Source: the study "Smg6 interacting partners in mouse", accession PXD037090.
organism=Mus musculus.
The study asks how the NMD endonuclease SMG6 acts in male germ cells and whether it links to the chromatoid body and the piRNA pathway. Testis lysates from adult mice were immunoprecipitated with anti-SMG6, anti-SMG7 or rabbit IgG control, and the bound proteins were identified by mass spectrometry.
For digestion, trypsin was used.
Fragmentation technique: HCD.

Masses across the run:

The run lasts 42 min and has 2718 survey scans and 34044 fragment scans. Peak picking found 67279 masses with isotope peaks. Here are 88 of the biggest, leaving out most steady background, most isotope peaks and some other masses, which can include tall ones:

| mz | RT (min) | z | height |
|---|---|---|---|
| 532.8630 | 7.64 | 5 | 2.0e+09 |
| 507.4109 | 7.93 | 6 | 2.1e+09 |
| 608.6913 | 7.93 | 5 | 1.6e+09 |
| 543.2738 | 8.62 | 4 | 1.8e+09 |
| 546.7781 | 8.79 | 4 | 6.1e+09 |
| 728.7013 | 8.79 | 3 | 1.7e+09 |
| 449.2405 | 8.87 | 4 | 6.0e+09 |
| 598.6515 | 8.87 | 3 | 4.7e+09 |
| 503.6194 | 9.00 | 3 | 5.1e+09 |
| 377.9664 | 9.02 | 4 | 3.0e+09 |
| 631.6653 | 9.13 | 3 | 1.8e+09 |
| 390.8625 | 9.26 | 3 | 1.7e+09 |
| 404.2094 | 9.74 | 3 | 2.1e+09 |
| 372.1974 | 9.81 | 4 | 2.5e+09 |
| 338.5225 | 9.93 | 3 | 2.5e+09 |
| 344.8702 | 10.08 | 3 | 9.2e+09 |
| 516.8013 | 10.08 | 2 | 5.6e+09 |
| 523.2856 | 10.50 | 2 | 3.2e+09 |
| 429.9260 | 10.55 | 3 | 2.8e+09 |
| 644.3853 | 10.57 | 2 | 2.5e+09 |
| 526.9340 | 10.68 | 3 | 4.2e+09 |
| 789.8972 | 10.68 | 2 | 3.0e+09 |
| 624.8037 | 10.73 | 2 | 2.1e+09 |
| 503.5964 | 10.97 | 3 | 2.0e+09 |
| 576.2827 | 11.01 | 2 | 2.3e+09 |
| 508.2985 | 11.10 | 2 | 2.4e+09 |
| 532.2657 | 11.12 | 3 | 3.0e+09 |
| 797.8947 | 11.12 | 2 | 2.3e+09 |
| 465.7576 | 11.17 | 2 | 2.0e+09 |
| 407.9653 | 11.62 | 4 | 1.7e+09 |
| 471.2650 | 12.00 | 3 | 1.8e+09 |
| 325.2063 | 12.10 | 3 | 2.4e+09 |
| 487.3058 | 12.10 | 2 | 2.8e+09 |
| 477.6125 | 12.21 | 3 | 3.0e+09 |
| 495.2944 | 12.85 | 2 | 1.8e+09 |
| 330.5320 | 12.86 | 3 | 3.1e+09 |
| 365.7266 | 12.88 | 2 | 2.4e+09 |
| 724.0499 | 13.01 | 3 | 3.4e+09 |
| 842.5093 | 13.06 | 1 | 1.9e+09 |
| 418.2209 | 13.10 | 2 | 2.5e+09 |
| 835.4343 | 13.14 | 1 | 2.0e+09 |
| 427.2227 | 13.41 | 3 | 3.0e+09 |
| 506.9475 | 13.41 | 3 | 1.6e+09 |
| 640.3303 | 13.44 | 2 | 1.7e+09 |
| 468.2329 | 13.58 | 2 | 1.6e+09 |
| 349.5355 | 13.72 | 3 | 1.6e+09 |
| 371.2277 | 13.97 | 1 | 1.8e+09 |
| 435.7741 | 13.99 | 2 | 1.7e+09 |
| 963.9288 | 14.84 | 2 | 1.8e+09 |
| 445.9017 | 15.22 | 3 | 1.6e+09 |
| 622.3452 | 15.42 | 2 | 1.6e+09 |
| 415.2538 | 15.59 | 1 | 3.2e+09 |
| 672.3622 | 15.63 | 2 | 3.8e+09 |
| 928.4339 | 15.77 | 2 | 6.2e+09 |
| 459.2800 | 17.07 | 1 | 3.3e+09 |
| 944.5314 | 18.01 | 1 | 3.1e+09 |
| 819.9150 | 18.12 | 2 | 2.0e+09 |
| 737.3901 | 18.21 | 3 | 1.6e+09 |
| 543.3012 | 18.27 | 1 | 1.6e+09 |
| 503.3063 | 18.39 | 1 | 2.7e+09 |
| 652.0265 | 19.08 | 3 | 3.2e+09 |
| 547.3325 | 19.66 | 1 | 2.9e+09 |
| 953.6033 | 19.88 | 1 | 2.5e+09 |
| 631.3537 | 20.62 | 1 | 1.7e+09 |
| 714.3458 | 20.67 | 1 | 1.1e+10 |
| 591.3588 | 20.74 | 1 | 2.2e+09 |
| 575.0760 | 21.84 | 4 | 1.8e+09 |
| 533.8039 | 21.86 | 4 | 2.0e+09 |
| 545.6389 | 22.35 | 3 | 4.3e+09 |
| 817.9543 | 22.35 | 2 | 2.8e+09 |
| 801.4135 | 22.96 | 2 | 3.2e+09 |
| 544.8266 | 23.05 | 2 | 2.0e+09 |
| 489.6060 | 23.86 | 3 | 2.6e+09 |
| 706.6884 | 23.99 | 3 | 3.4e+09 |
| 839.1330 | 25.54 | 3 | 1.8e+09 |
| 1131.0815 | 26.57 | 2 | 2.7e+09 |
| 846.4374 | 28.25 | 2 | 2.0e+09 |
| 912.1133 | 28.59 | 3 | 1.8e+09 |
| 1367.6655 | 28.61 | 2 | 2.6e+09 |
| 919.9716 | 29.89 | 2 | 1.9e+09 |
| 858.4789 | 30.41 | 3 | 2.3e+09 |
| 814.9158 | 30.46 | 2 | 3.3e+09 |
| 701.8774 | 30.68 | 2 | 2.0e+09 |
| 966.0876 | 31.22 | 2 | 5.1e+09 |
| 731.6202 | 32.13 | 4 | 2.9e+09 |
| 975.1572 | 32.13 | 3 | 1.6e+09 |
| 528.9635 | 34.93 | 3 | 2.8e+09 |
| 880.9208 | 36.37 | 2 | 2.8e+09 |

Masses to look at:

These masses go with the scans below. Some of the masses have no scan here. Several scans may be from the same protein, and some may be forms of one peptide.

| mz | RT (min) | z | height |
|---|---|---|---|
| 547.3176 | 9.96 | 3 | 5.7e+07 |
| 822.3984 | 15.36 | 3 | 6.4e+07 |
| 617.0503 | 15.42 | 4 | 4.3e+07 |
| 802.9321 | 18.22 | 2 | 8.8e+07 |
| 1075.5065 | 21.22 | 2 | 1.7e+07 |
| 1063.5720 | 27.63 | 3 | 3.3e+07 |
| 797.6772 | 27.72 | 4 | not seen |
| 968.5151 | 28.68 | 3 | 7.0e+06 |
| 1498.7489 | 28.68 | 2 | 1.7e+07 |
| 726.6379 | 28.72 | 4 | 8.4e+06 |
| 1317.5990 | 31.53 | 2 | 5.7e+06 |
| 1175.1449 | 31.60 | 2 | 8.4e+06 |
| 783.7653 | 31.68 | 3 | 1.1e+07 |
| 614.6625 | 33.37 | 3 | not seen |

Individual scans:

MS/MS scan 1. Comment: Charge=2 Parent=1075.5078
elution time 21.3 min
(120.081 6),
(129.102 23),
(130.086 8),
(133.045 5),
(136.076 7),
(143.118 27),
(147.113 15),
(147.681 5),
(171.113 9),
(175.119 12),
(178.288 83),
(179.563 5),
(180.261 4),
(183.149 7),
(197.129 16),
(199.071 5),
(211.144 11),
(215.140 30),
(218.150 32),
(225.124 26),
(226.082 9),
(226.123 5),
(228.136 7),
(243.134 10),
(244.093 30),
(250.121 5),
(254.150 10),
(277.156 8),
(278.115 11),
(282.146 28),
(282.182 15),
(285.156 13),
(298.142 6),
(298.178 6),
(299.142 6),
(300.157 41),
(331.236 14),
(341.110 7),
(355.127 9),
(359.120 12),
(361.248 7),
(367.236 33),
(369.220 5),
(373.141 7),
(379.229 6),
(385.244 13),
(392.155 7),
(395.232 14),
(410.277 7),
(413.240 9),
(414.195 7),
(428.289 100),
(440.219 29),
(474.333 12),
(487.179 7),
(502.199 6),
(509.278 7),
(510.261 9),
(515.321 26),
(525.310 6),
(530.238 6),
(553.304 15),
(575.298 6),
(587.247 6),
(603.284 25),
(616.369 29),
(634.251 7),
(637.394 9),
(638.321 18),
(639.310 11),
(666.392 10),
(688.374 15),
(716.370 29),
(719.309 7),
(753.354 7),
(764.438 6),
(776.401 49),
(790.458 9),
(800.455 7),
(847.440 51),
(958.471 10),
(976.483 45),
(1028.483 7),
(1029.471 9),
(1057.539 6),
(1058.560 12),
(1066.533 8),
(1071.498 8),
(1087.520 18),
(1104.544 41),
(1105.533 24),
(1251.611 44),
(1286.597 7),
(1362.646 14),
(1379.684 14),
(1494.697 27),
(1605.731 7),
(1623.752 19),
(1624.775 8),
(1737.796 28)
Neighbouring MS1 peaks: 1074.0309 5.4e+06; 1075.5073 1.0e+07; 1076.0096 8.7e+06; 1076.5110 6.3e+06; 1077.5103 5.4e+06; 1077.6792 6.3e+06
Peak identities:
y1 +K	147.11
y2 +A	218.15
y3 +L	331.24
y4 +P	428.29
y5 +S	515.32
y6 +T	616.37
y7 +C[Carbamidomethyl]	776.40
y8 +A	847.44
y9 +E	976.48
y10 +Q	1104.54
y11 +F	1251.61
y12 +Q	1379.68
y13 +D	1494.70
y14 +E	1623.75
y15 +N	1737.80
b2 +EI	243.13
b3 +G	300.16
b4 +I	413.24
y1-H2O	129.10
y1-NH3	130.09
y4-H2O	410.28
y9-H2O	958.47
y10-NH3	1087.52
y12-NH3	1362.65
y14-H2O	1605.73
b2-H2O	225.12
b3-H2O	282.15
b4-H2O	395.23
b5-H2O	509.28
b5-NH3	510.26
b6-H2O	638.32
b6-NH3	639.31
b7-H2O	753.35
b9-H2O	1028.48
a2	215.14
a4	385.24
internal-IG-CO	143.12
internal-IG	171.11
internal-PL-CO	183.15
internal-PL	211.14
internal-NE-H2O	226.08
internal-IN	228.14
internal-NE	244.09
internal-PLA	282.18
internal-GIN	285.16
internal-SPL	298.18
internal-NED-H2O	341.11
internal-NED	359.12
internal-NEDQ	487.18
F immonium	120.08
C(cam) immonium	133.05
Plausible peptides: {"EIGINEDQFQEAC[Carbamidomethyl]TSPLAK": "near certain, 99%"}

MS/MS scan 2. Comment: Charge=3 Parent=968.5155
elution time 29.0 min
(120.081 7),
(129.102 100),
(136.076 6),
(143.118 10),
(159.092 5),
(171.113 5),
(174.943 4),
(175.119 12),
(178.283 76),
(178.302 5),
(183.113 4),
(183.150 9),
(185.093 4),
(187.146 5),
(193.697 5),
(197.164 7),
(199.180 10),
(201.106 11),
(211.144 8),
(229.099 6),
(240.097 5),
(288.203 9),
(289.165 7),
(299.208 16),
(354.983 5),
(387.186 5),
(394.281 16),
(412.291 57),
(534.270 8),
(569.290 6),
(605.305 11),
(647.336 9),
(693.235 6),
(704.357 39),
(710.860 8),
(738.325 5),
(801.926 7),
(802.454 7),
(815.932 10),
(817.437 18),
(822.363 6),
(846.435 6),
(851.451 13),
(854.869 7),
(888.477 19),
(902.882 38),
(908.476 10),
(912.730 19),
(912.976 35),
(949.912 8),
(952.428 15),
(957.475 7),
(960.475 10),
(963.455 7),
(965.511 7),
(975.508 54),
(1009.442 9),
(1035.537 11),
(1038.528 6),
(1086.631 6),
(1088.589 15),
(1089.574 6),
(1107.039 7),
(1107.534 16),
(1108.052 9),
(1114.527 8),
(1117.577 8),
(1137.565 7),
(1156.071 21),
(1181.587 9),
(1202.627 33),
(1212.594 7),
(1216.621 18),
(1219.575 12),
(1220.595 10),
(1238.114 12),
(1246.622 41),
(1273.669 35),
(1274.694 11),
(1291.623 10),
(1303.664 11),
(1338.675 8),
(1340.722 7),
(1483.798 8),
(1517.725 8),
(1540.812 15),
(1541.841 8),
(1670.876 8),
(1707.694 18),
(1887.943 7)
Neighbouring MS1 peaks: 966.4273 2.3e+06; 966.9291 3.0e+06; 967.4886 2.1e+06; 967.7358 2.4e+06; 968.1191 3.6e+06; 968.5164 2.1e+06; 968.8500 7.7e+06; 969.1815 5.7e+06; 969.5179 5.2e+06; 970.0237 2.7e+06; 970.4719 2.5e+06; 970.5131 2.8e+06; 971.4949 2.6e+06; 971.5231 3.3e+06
Peak identities:
y1 +R	175.12
y2 +L	288.20
y5 +TEE	647.34
y6 +G	704.36
y7 +L	817.44
y8 +A	888.48
y9 +S	975.51
y10 +L	1088.59
y11 +N	1202.63
y12 +A	1273.67
y14 +PI	1483.80
y15 +G	1540.81
y18 +SME	1887.94
y24 2+	1246.62
b2 +GL	171.11
b3 +K	299.21
b4 +I	412.29
b14 2+	710.86
b16 2+ +PI	815.93
b17 2+ +A	851.45
b18 2+ +N	908.48
y24-NH3 2+	1238.11
b4-H2O	394.28
b21-NH3 2+	1035.54
a2	143.12
internal-PGLEH	534.27
internal-PGLEHA	605.31
Plausible peptides: {"GLKIPGLEHASMEGPIANLSALGTEELR": "near certain, 99%"}

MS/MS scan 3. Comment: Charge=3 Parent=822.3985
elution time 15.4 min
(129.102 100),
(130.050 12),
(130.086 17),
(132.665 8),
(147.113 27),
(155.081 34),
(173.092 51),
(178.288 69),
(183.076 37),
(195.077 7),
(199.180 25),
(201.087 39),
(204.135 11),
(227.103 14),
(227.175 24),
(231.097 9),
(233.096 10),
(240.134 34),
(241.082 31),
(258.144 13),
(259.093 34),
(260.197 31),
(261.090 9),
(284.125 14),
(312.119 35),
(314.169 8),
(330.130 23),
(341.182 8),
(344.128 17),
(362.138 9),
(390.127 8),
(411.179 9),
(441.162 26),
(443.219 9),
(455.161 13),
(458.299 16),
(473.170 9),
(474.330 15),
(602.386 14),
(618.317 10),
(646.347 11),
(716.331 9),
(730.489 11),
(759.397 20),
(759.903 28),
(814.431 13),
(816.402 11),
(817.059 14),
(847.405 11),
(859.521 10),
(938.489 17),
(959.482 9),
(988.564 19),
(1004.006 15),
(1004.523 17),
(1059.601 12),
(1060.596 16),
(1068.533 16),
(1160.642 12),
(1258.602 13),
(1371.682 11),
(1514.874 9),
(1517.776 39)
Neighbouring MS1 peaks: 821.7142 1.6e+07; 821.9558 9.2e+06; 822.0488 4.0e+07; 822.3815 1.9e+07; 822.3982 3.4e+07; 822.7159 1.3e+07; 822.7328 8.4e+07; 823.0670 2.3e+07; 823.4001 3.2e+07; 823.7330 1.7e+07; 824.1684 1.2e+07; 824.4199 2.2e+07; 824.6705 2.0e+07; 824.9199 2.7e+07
Peak identities:
y1 +K	147.11
y2 +L	260.20
y4 +TL	474.33
y5 +Q	602.39
y6 +K	730.49
y7 +E	859.52
y8 +E	988.56
y9 +A	1059.60
y10 +T	1160.64
y11 2+ +M	646.35
y13 +PE	1517.78
y13 2+	759.40
y16 2+ +TEK	938.49
y17 2+ +M	1004.01
y18 2+ +E	1068.53
b2 +EA	201.09
b3 +E	330.13
y1-H2O	129.10
y1-NH3	130.09
y14-H2O 2+	814.43
b2-H2O	183.08
b3-H2O	312.12
b4-H2O	441.16
a2	173.09
parent-H2O 3+	816.40
internal-LL-CO	199.18
internal-PE	227.10
internal-LL	227.18
internal-TE	231.10
internal-MT	233.10
internal-EK-H2O	240.13
internal-EE-H2O	241.08
internal-EK	258.14
internal-EE	259.09
internal-EM	261.09
internal-EMT-H2O	344.13
internal-EMT	362.14
y13 2+ 13C	759.90
y9 13C	1060.60
Plausible peptides: {"EAEEMTEKPEMTAEEKQTLLK": "near certain, 99%"}

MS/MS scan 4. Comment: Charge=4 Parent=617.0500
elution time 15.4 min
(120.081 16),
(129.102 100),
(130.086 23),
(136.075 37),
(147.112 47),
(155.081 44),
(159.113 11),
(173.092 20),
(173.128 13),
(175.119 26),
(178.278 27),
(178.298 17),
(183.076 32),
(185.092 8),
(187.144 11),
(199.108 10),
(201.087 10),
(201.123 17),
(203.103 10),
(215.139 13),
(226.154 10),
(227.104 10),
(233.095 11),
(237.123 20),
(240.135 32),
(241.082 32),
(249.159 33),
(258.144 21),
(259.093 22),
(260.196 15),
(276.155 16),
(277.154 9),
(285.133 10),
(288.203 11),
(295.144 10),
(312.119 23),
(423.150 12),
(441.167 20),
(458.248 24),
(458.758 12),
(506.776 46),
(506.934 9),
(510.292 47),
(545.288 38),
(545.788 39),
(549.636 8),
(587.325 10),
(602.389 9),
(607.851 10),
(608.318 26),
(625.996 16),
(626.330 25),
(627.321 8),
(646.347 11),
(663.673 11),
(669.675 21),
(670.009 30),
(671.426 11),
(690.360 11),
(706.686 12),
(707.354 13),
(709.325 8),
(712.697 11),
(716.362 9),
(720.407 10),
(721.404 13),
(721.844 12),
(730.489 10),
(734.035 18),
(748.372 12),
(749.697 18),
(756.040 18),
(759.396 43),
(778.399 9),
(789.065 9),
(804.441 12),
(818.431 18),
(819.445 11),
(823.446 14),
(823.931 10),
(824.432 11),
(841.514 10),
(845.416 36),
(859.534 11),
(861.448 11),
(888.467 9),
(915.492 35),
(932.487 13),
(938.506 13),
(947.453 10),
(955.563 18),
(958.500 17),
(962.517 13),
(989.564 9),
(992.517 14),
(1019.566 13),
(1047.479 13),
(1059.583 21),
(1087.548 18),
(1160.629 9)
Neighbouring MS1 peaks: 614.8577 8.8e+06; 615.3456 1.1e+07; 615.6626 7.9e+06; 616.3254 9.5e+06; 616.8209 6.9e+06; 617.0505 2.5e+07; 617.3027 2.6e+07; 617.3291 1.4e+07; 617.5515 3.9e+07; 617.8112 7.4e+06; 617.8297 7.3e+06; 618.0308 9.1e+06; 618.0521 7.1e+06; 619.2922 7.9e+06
The same neutral mass as scan 3, at another charge and at about the same time. Shared peaks include that scan's y1, y2, y5, y6, y7, y11 2+, y13 2+ and y16 2+.
Peak identities:
y1 +K	147.11
y2 +L	260.20
y3 2+ +L	187.14
y5 +QT	602.39
y6 +K	730.49
y7 +E	859.53
y11 2+	646.35
y13 2+ +PE	759.40
y14 2+ +K	823.45
y16 2+ +TE	938.51
y16 3+	626.00
y17 3+ +M	669.68
y18 3+ +E	712.70
b2 +EA	201.09
y1-H2O	129.10
y1-NH3	130.09
y7-H2O	841.51
b2-H2O	183.08
b3-H2O	312.12
b4-H2O	441.17
a2	173.09
y16 3+ 13C	626.33
y17 3+ 13C	670.01
Plausible peptides: {"EAEEMTEKPEMTAEEKQTLLK": "near certain, 99%"}

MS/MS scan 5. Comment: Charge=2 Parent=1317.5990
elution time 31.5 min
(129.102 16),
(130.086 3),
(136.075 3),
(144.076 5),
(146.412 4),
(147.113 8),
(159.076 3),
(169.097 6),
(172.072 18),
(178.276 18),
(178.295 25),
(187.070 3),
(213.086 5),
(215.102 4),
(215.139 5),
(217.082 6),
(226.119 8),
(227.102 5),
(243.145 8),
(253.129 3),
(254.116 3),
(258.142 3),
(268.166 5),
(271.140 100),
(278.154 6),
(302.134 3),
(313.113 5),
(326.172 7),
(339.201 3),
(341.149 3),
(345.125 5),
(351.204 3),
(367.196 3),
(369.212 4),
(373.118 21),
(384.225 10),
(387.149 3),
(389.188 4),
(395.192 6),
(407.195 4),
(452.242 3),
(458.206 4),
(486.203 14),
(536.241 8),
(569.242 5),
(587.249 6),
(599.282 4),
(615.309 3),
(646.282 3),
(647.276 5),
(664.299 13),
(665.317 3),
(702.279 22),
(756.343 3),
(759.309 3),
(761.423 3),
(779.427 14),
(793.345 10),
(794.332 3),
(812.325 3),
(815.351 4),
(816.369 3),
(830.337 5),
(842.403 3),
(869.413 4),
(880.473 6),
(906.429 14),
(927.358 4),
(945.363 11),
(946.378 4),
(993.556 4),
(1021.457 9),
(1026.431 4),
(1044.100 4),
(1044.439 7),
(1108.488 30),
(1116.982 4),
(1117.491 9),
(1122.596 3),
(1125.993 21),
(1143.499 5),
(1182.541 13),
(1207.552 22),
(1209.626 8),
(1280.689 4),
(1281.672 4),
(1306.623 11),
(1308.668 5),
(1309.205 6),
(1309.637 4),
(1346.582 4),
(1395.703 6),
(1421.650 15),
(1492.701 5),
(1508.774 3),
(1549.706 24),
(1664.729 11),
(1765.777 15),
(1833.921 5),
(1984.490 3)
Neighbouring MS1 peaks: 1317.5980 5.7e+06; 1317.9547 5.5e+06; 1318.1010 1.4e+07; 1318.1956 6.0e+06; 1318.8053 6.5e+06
Peak identities:
y1 +K	147.11
y2 +M	278.15
y3 +E	407.20
y4 +E	536.24
y5 +Q	664.30
y6 +E	793.35
y7 +L	906.43
y8 +D	1021.46
y9 +S	1108.49
y10 +V	1207.55
y11 +V	1306.62
y12 +D	1421.65
y13 +A	1492.70
y14 +G	1549.71
y15 +D	1664.73
y16 +T	1765.78
y20 2+	1125.99
y21 2+ +L	1182.54
b2 +NG	172.07
b3 +V	271.14
b4 +L	384.23
b7 +PDC[Carbamidomethyl]	756.34
b8 +L	869.41
y1-H2O	129.10
y1-NH3	130.09
y3-H2O	389.19
y5-H2O	646.28
y5-NH3	647.28
y20-H2O 2+	1116.98
y20-NH3 2+	1117.49
b3-H2O	253.13
b3-NH3	254.12
b4-NH3	367.20
a2	144.08
a3	243.15
internal-AD-CO	159.08
internal-AD	187.07
internal-PD	213.09
internal-DV	215.10
internal-LT	215.14
internal-TD	217.08
internal-VSD	302.13
internal-LPD	326.17
internal-PDC[Carbamidomethyl]	373.12
internal-EQE	387.15
internal-LPDC[Carbamidomethyl]	486.20
internal-PDC[Carbamidomethyl]LT	587.25
internal-PDC[Carbamidomethyl]LTD	702.28
Plausible peptides: {"NGVLPDC[Carbamidomethyl]LTDGADVVSDLEQEEMK": "near certain, 99%"}

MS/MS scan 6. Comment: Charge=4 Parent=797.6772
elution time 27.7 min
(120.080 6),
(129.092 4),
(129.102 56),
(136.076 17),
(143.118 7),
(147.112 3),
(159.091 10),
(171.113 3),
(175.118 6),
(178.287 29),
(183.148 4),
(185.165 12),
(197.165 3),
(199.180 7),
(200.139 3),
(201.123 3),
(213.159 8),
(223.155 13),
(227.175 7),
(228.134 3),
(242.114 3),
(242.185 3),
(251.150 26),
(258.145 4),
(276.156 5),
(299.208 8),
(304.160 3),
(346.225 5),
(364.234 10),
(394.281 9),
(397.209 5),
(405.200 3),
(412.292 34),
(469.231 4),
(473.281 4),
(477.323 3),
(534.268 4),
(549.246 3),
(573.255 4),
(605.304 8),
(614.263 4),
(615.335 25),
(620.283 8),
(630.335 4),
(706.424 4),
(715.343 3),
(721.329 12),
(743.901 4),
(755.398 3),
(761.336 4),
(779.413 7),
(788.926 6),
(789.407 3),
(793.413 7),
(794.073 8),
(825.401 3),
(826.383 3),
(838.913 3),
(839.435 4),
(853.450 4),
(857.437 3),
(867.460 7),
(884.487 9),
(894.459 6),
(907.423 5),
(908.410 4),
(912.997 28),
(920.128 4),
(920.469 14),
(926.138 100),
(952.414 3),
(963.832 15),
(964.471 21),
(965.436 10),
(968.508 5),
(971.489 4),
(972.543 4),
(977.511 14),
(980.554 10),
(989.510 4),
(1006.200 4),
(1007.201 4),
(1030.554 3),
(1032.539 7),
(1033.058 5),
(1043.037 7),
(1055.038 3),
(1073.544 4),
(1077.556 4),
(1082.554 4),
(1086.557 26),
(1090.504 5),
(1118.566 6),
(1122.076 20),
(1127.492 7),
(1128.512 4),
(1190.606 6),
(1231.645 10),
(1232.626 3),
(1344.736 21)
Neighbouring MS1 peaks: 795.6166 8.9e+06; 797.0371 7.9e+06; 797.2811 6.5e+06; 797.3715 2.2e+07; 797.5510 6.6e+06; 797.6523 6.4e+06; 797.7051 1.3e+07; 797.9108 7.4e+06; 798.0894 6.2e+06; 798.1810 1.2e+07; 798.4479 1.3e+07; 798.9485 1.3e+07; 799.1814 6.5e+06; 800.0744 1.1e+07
Relative to scan 2, the neutral mass is about 284.16 Da heavier. Recurring here: that scan's b2, b3, b4 and y1.
Peak identities:
y1 +R	175.12
y11 2+	630.34
y13 2+ +NL	743.90
y14 2+ +A	779.41
y16 2+ +PI	884.49
y17 2+ +G	913.00
y18 2+ +E	977.51
y19 2+ +M	1043.04
y20 2+ +S	1086.56
y21 2+ +A	1122.08
y22 2+ +H	1190.61
y22 3+	794.07
y26 3+	926.14
y27 3+ +I	963.83
b2 +GL	171.11
b3 +K	299.21
b4 +I	412.29
b9 2+	473.28
y8-NH3	971.49
y18-H2O 2+	968.51
y20-H2O 2+	1077.56
b4-H2O	394.28
a2	143.12
parent-NH3 4+	793.41
internal-PGLE	397.21
internal-PGLEH	534.27
internal-PGLEHA	605.30
Plausible peptides: {"GLKIPGLEHASMEGPIANLSALGTEELRQR": "very likely, 90%"}

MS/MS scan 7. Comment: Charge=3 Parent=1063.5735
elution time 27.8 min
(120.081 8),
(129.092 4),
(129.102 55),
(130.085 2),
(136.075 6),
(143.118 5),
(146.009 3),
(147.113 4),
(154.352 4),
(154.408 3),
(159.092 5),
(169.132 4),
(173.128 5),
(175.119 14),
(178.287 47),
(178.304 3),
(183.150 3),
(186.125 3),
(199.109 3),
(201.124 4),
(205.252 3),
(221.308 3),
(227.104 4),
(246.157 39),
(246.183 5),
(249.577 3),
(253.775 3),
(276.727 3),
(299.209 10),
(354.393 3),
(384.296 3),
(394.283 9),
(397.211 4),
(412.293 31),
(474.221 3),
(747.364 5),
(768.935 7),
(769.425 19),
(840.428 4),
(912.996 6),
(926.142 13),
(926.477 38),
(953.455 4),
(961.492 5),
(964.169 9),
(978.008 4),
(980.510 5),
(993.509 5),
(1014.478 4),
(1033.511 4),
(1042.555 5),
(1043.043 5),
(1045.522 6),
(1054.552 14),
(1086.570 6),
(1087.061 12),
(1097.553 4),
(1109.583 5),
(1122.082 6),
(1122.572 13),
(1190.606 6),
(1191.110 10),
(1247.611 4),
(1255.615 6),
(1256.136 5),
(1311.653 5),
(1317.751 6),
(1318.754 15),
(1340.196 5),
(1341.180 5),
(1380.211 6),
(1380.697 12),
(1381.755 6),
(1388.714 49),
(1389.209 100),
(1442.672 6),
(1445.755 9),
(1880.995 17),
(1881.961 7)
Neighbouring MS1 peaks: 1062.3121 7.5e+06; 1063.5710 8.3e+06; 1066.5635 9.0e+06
Peak identities:
y1 +R	175.12
y17 2+	913.00
y19 2+ +ME	1043.04
y20 2+ +S	1086.57
y21 2+ +A	1122.08
y22 2+ +H	1190.61
y24 2+ +LE	1311.65
y25 2+ +G	1340.20
y26 2+ +P	1388.71
b3 +GLK	299.21
b4 +I	412.29
y26-NH3 2+	1380.21
b4-H2O	394.28
a2	143.12
a4	384.30
internal-PGLE	397.21
y22 2+ 13C	1191.11
y26 2+ 13C	1389.21
Plausible peptides: {"GLKIPGLEHASMEGPIANLSALGTEELRQR selected as M+1": "very likely, 90%"}

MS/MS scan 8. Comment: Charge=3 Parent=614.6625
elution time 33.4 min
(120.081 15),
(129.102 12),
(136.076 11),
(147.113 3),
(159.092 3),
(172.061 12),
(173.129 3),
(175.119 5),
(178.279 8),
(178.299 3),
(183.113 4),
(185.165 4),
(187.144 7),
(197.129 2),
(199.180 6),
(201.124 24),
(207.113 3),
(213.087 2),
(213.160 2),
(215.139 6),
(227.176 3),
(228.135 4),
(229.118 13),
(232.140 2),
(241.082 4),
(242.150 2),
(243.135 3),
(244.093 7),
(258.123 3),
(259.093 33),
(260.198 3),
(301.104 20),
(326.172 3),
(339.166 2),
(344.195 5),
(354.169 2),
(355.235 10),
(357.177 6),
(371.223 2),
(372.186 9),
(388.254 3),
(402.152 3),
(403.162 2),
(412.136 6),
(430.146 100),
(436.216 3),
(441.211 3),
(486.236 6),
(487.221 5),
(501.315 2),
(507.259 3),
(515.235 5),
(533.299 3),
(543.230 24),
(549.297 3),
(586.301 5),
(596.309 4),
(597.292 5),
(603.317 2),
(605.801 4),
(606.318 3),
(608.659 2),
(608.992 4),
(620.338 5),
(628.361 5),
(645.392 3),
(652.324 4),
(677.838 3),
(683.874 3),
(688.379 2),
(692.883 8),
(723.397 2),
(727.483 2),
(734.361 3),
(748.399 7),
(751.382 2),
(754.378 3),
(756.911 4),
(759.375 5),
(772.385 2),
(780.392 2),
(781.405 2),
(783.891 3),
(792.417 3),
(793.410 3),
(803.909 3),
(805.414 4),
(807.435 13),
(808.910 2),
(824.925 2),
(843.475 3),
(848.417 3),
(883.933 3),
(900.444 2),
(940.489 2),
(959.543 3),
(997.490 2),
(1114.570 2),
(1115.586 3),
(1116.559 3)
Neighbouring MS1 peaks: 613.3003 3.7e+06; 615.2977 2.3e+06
Peak identities:
y1 +R	175.12
y4 +VNL	501.32
y6 +LL	727.48
y10 2+	628.36
y11 2+ +E	692.88
y12 2+ +Q	756.91
y13 2+ +T	807.44
b2 +DL	229.12
y11-H2O 2+	683.87
y12-NH3 2+	748.40
a2	201.12
parent-H2O 3+	608.66
parent-NH3 3+	608.99
Y immonium	136.08
Plausible peptides: {"DLTQEYLDHLLVNLR": "near certain, 99%"}

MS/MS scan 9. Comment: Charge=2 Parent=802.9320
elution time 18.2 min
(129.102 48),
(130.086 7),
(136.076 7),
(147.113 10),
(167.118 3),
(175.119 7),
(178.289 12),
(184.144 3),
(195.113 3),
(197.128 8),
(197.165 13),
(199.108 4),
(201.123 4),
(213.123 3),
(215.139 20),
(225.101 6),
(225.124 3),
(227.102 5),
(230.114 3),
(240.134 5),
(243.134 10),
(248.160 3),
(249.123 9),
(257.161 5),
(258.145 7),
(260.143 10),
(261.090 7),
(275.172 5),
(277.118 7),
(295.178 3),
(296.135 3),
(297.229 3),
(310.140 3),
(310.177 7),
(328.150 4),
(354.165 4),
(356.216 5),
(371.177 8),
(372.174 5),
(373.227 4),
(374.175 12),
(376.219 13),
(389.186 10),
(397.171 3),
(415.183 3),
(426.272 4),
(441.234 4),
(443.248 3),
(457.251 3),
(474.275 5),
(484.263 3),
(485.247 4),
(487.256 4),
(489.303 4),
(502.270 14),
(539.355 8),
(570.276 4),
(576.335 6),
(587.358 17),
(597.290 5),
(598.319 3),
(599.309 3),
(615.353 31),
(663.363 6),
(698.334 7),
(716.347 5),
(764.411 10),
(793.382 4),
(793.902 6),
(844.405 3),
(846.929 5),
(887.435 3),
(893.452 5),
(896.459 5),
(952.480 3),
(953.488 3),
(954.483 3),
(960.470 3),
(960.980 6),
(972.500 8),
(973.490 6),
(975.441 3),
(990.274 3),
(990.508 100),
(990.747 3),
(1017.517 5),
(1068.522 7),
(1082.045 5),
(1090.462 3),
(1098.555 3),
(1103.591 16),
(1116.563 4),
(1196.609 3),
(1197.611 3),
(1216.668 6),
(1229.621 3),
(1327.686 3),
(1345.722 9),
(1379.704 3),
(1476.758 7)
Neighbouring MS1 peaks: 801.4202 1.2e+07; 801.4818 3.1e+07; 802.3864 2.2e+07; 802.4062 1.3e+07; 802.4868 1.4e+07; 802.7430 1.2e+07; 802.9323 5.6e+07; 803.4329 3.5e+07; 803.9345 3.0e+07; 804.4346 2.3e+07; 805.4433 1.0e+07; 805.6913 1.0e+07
Peak identities:
y1 +K	147.11
y2 +Q	275.17
y3 +T	376.22
y4 +L	489.30
y5 +S	576.34
y6 +S	663.36
y7 +T	764.41
y8 +E	893.45
y9 +P	990.51
y10 +L	1103.59
y11 +L	1216.67
y12 +E	1345.72
y13 +M	1476.76
b2 +KM	260.14
b3 +E	389.19
b4 +L	502.27
b5 +L	615.35
b10	1116.56
y1-H2O	129.10
y1-NH3	130.09
y2-H2O	257.16
y2-NH3	258.15
y9-H2O	972.50
y9-NH3	973.49
b3-H2O	371.18
b4-H2O	484.26
b4-NH3	485.25
b5-NH3	598.32
b10-H2O	1098.56
a4	474.28
a5	587.36
internal-LT-H2O	197.13
internal-PE-CO	199.11
internal-SL	201.12
internal-LT	215.14
internal-EL-H2O	225.12
internal-PE	227.10
internal-TQ	230.11
internal-EL	243.13
internal-ME	261.09
internal-PET-H2O	310.14
internal-PET	328.15
internal-ELL	356.22
internal-MEL	374.18
internal-PETS	415.18
internal-LPET	441.23
internal-MELL	487.26
Plausible peptides: {"KMELLPETSSLTQK": "near certain, 99%"}

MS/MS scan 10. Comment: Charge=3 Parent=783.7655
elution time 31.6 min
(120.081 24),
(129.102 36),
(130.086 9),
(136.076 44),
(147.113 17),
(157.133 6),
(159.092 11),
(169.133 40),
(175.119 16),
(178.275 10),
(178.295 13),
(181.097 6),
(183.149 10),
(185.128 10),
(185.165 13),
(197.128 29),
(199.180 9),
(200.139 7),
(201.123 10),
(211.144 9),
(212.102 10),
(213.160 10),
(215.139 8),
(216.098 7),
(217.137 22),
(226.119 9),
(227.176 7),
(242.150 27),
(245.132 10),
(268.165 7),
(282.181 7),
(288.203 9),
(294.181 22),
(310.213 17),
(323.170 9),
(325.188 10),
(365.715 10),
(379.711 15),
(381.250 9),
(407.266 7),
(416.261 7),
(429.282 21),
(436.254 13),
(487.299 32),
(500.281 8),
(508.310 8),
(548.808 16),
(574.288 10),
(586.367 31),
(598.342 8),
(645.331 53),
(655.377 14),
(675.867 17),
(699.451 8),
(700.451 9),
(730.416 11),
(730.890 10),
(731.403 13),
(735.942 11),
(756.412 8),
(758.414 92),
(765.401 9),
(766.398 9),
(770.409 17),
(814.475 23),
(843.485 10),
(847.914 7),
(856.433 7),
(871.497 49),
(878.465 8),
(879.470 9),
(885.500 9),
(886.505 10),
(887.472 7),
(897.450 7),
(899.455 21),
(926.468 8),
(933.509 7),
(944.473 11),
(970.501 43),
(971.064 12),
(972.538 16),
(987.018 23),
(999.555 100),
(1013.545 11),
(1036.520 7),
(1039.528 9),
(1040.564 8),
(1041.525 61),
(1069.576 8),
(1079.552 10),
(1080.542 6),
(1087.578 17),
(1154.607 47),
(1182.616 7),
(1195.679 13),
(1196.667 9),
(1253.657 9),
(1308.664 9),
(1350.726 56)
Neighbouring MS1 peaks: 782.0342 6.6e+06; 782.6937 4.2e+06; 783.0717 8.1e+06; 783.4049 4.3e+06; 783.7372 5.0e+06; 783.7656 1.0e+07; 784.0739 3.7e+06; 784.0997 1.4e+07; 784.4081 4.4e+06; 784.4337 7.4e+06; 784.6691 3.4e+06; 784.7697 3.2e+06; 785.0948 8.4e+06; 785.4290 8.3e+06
Peak identities:
y1 +K	147.11
y2 +F	294.18
y3 +I	407.27
y4 +T	508.31
y5 +F	655.38
y6 +D	770.41
y7 +E	899.46
y9 +AA	1041.53
y10 +L	1154.61
y12 +PV	1350.73
y12 2+	675.87
b5	574.29
b6 +A	645.33
b6 2+	323.17
b7 +I	758.41
b7 2+	379.71
b8 +L	871.50
b8 2+	436.25
b9 +Q	999.56
b9 2+	500.28
b10 2+ +P	548.81
b11 +V	1195.68
b11 2+	598.34
y1-H2O	129.10
y1-NH3	130.09
y13-H2O 2+	730.89
a7	730.42
internal-AI-CO	157.13
internal-PV-CO	169.13
internal-AI	185.13
internal-VL-CO	185.17
internal-PV	197.13
internal-IL-CO	199.18
internal-VL	213.16
internal-TI	215.14
internal-SQ	216.10
internal-QP	226.12
internal-IL	227.18
internal-LQ	242.15
internal-PVL	310.21
internal-QPV	325.19
internal-PVLA	381.25
F immonium	120.08
Plausible peptides: {"TRTSQAILQPVLAAEDFTIFK": "near certain, 99%"}
Looks chimeric with: MLPTIIADNAGYDSADLVAQLR [z=3] - y1 175.12, b2 245.13, y2 288.20, y3 416.26, y4 487.30, y5 586.37, y6 699.45, y7 814.48, y10 1087.58

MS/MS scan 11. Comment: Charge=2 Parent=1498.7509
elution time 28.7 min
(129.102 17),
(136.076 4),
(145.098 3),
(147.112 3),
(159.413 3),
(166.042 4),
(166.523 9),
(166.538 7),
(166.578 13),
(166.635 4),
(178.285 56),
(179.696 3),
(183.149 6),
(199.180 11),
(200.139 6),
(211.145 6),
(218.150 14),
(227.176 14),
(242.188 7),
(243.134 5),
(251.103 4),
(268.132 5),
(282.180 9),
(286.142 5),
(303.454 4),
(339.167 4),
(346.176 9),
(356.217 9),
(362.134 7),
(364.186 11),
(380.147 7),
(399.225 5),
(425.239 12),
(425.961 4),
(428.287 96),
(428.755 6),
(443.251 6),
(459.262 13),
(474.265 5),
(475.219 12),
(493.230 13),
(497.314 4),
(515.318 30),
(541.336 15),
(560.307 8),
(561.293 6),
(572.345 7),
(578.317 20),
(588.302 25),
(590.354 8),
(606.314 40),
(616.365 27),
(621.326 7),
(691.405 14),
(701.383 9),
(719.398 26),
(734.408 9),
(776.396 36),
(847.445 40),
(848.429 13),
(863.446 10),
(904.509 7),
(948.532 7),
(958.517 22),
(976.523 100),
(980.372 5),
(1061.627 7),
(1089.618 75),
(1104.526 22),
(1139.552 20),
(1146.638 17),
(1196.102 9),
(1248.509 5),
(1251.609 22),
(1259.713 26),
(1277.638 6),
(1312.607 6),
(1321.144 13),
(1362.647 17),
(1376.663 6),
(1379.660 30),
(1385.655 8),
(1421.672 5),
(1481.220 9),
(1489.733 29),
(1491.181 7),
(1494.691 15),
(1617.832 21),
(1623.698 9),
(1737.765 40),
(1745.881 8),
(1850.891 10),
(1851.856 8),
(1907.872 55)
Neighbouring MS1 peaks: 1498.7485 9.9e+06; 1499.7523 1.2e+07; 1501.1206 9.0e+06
Compared with scan 1, the neutral mass is about 846.49 Da heavier. Recurring here: scan 1's y6, y7, y8, y10, y11, y12, y13 and y15. Moved by the same mass: that scan's b2 to 1089.62 (b9 here), b3 to 1146.64 (b10 here), b4 to 1259.71 (b11 here).
Peak identities:
y1 +K	147.11
y2 +A	218.15
y4 +PL	428.29
y5 +S	515.32
y6 +T	616.37
y7 +C[Carbamidomethyl]	776.40
y8 +A	847.45
y10 +QE	1104.53
y11 +F	1251.61
y12 +Q	1379.66
y13 +D	1494.69
y15 +NE	1737.77
y17 +GI	1907.87
y20 2+ +KEI	1139.55
y21 2+ +L	1196.10
y22 2+ +Y	1277.64
y23 2+ +S	1321.14
y24 2+ +E	1385.66
b2 +LL	227.18
b3 +E	356.22
b4 +S	443.25
b5 +Y	606.31
b6 +L	719.40
b8 +KE	976.52
b9 +I	1089.62
b10 +G	1146.64
b11 +I	1259.71
b14 +NED	1617.83
b15 +Q	1745.88
y1-H2O	129.10
y2-H2O	200.14
y5-H2O	497.31
y12-NH3	1362.65
y23-NH3 2+	1312.61
y24-H2O 2+	1376.66
b4-H2O	425.24
b5-H2O	588.30
b6-H2O	701.38
b8-H2O	958.52
a2	199.18
a5	578.32
a6	691.41
a8	948.53
a9	1061.63
parent-H2O 2+	1489.73
internal-PL-CO	183.15
internal-PL	211.15
internal-LK	242.19
internal-LE	243.13
internal-SY	251.10
internal-PLA	282.18
internal-SYL-H2O	346.18
internal-ESY-H2O	362.13
internal-SYL	364.19
internal-ESY	380.15
internal-TSPL	399.23
internal-LESY	493.23
Y immonium	136.08
Plausible peptides: {"LLESYLKEIGINEDQFQEAC[Carbamidomethyl]TSPLAK": "near certain, 99%"}

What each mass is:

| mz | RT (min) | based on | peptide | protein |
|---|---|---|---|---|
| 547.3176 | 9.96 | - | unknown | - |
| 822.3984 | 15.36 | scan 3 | EAEEMTEKPEMTAEEKQTLLK | Cfap36 |
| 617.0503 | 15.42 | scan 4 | EAEEMTEKPEMTAEEKQTLLK | Cfap36 |
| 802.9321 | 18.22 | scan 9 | KMELLPETSSLTQK | Cfap36 |
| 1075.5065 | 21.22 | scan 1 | EIGINEDQFQEAC[Carbamidomethyl]TSPLAK | Cfap36 |
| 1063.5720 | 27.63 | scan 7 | GLKIPGLEHASMEGPIANLSALGTEELRQR selected as M+1 | Cfap36 |
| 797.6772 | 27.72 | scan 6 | GLKIPGLEHASMEGPIANLSALGTEELRQR | Cfap36 |
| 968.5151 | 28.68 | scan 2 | GLKIPGLEHASMEGPIANLSALGTEELR | Cfap36 |
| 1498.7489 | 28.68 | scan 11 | LLESYLKEIGINEDQFQEAC[Carbamidomethyl]TSPLAK | Cfap36 |
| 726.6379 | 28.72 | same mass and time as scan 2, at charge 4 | GLKIPGLEHASMEGPIANLSALGTEELR | Cfap36 |
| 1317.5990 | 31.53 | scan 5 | NGVLPDC[Carbamidomethyl]LTDGADVVSDLEQEEMK | Cfap36 |
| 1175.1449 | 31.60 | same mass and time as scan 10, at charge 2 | TRTSQAILQPVLAAEDFTIFK | Cfap36 |
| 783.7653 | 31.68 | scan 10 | TRTSQAILQPVLAAEDFTIFK | Cfap36 |
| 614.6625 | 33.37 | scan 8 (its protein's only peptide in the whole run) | DLTQEYLDHLLVNLR | Ak7 (rests on one peptide) |

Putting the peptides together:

- Scans 1, 2, 3, 4, 5, 6, 7, 9, 10 and 11: 8 peptides of Cilia- and flagella-associated protein 36 (Cfap36, Q8C6E0). These scans cover residues 64-110, 132-155, 230-273 and 308-328 of its 343 residues.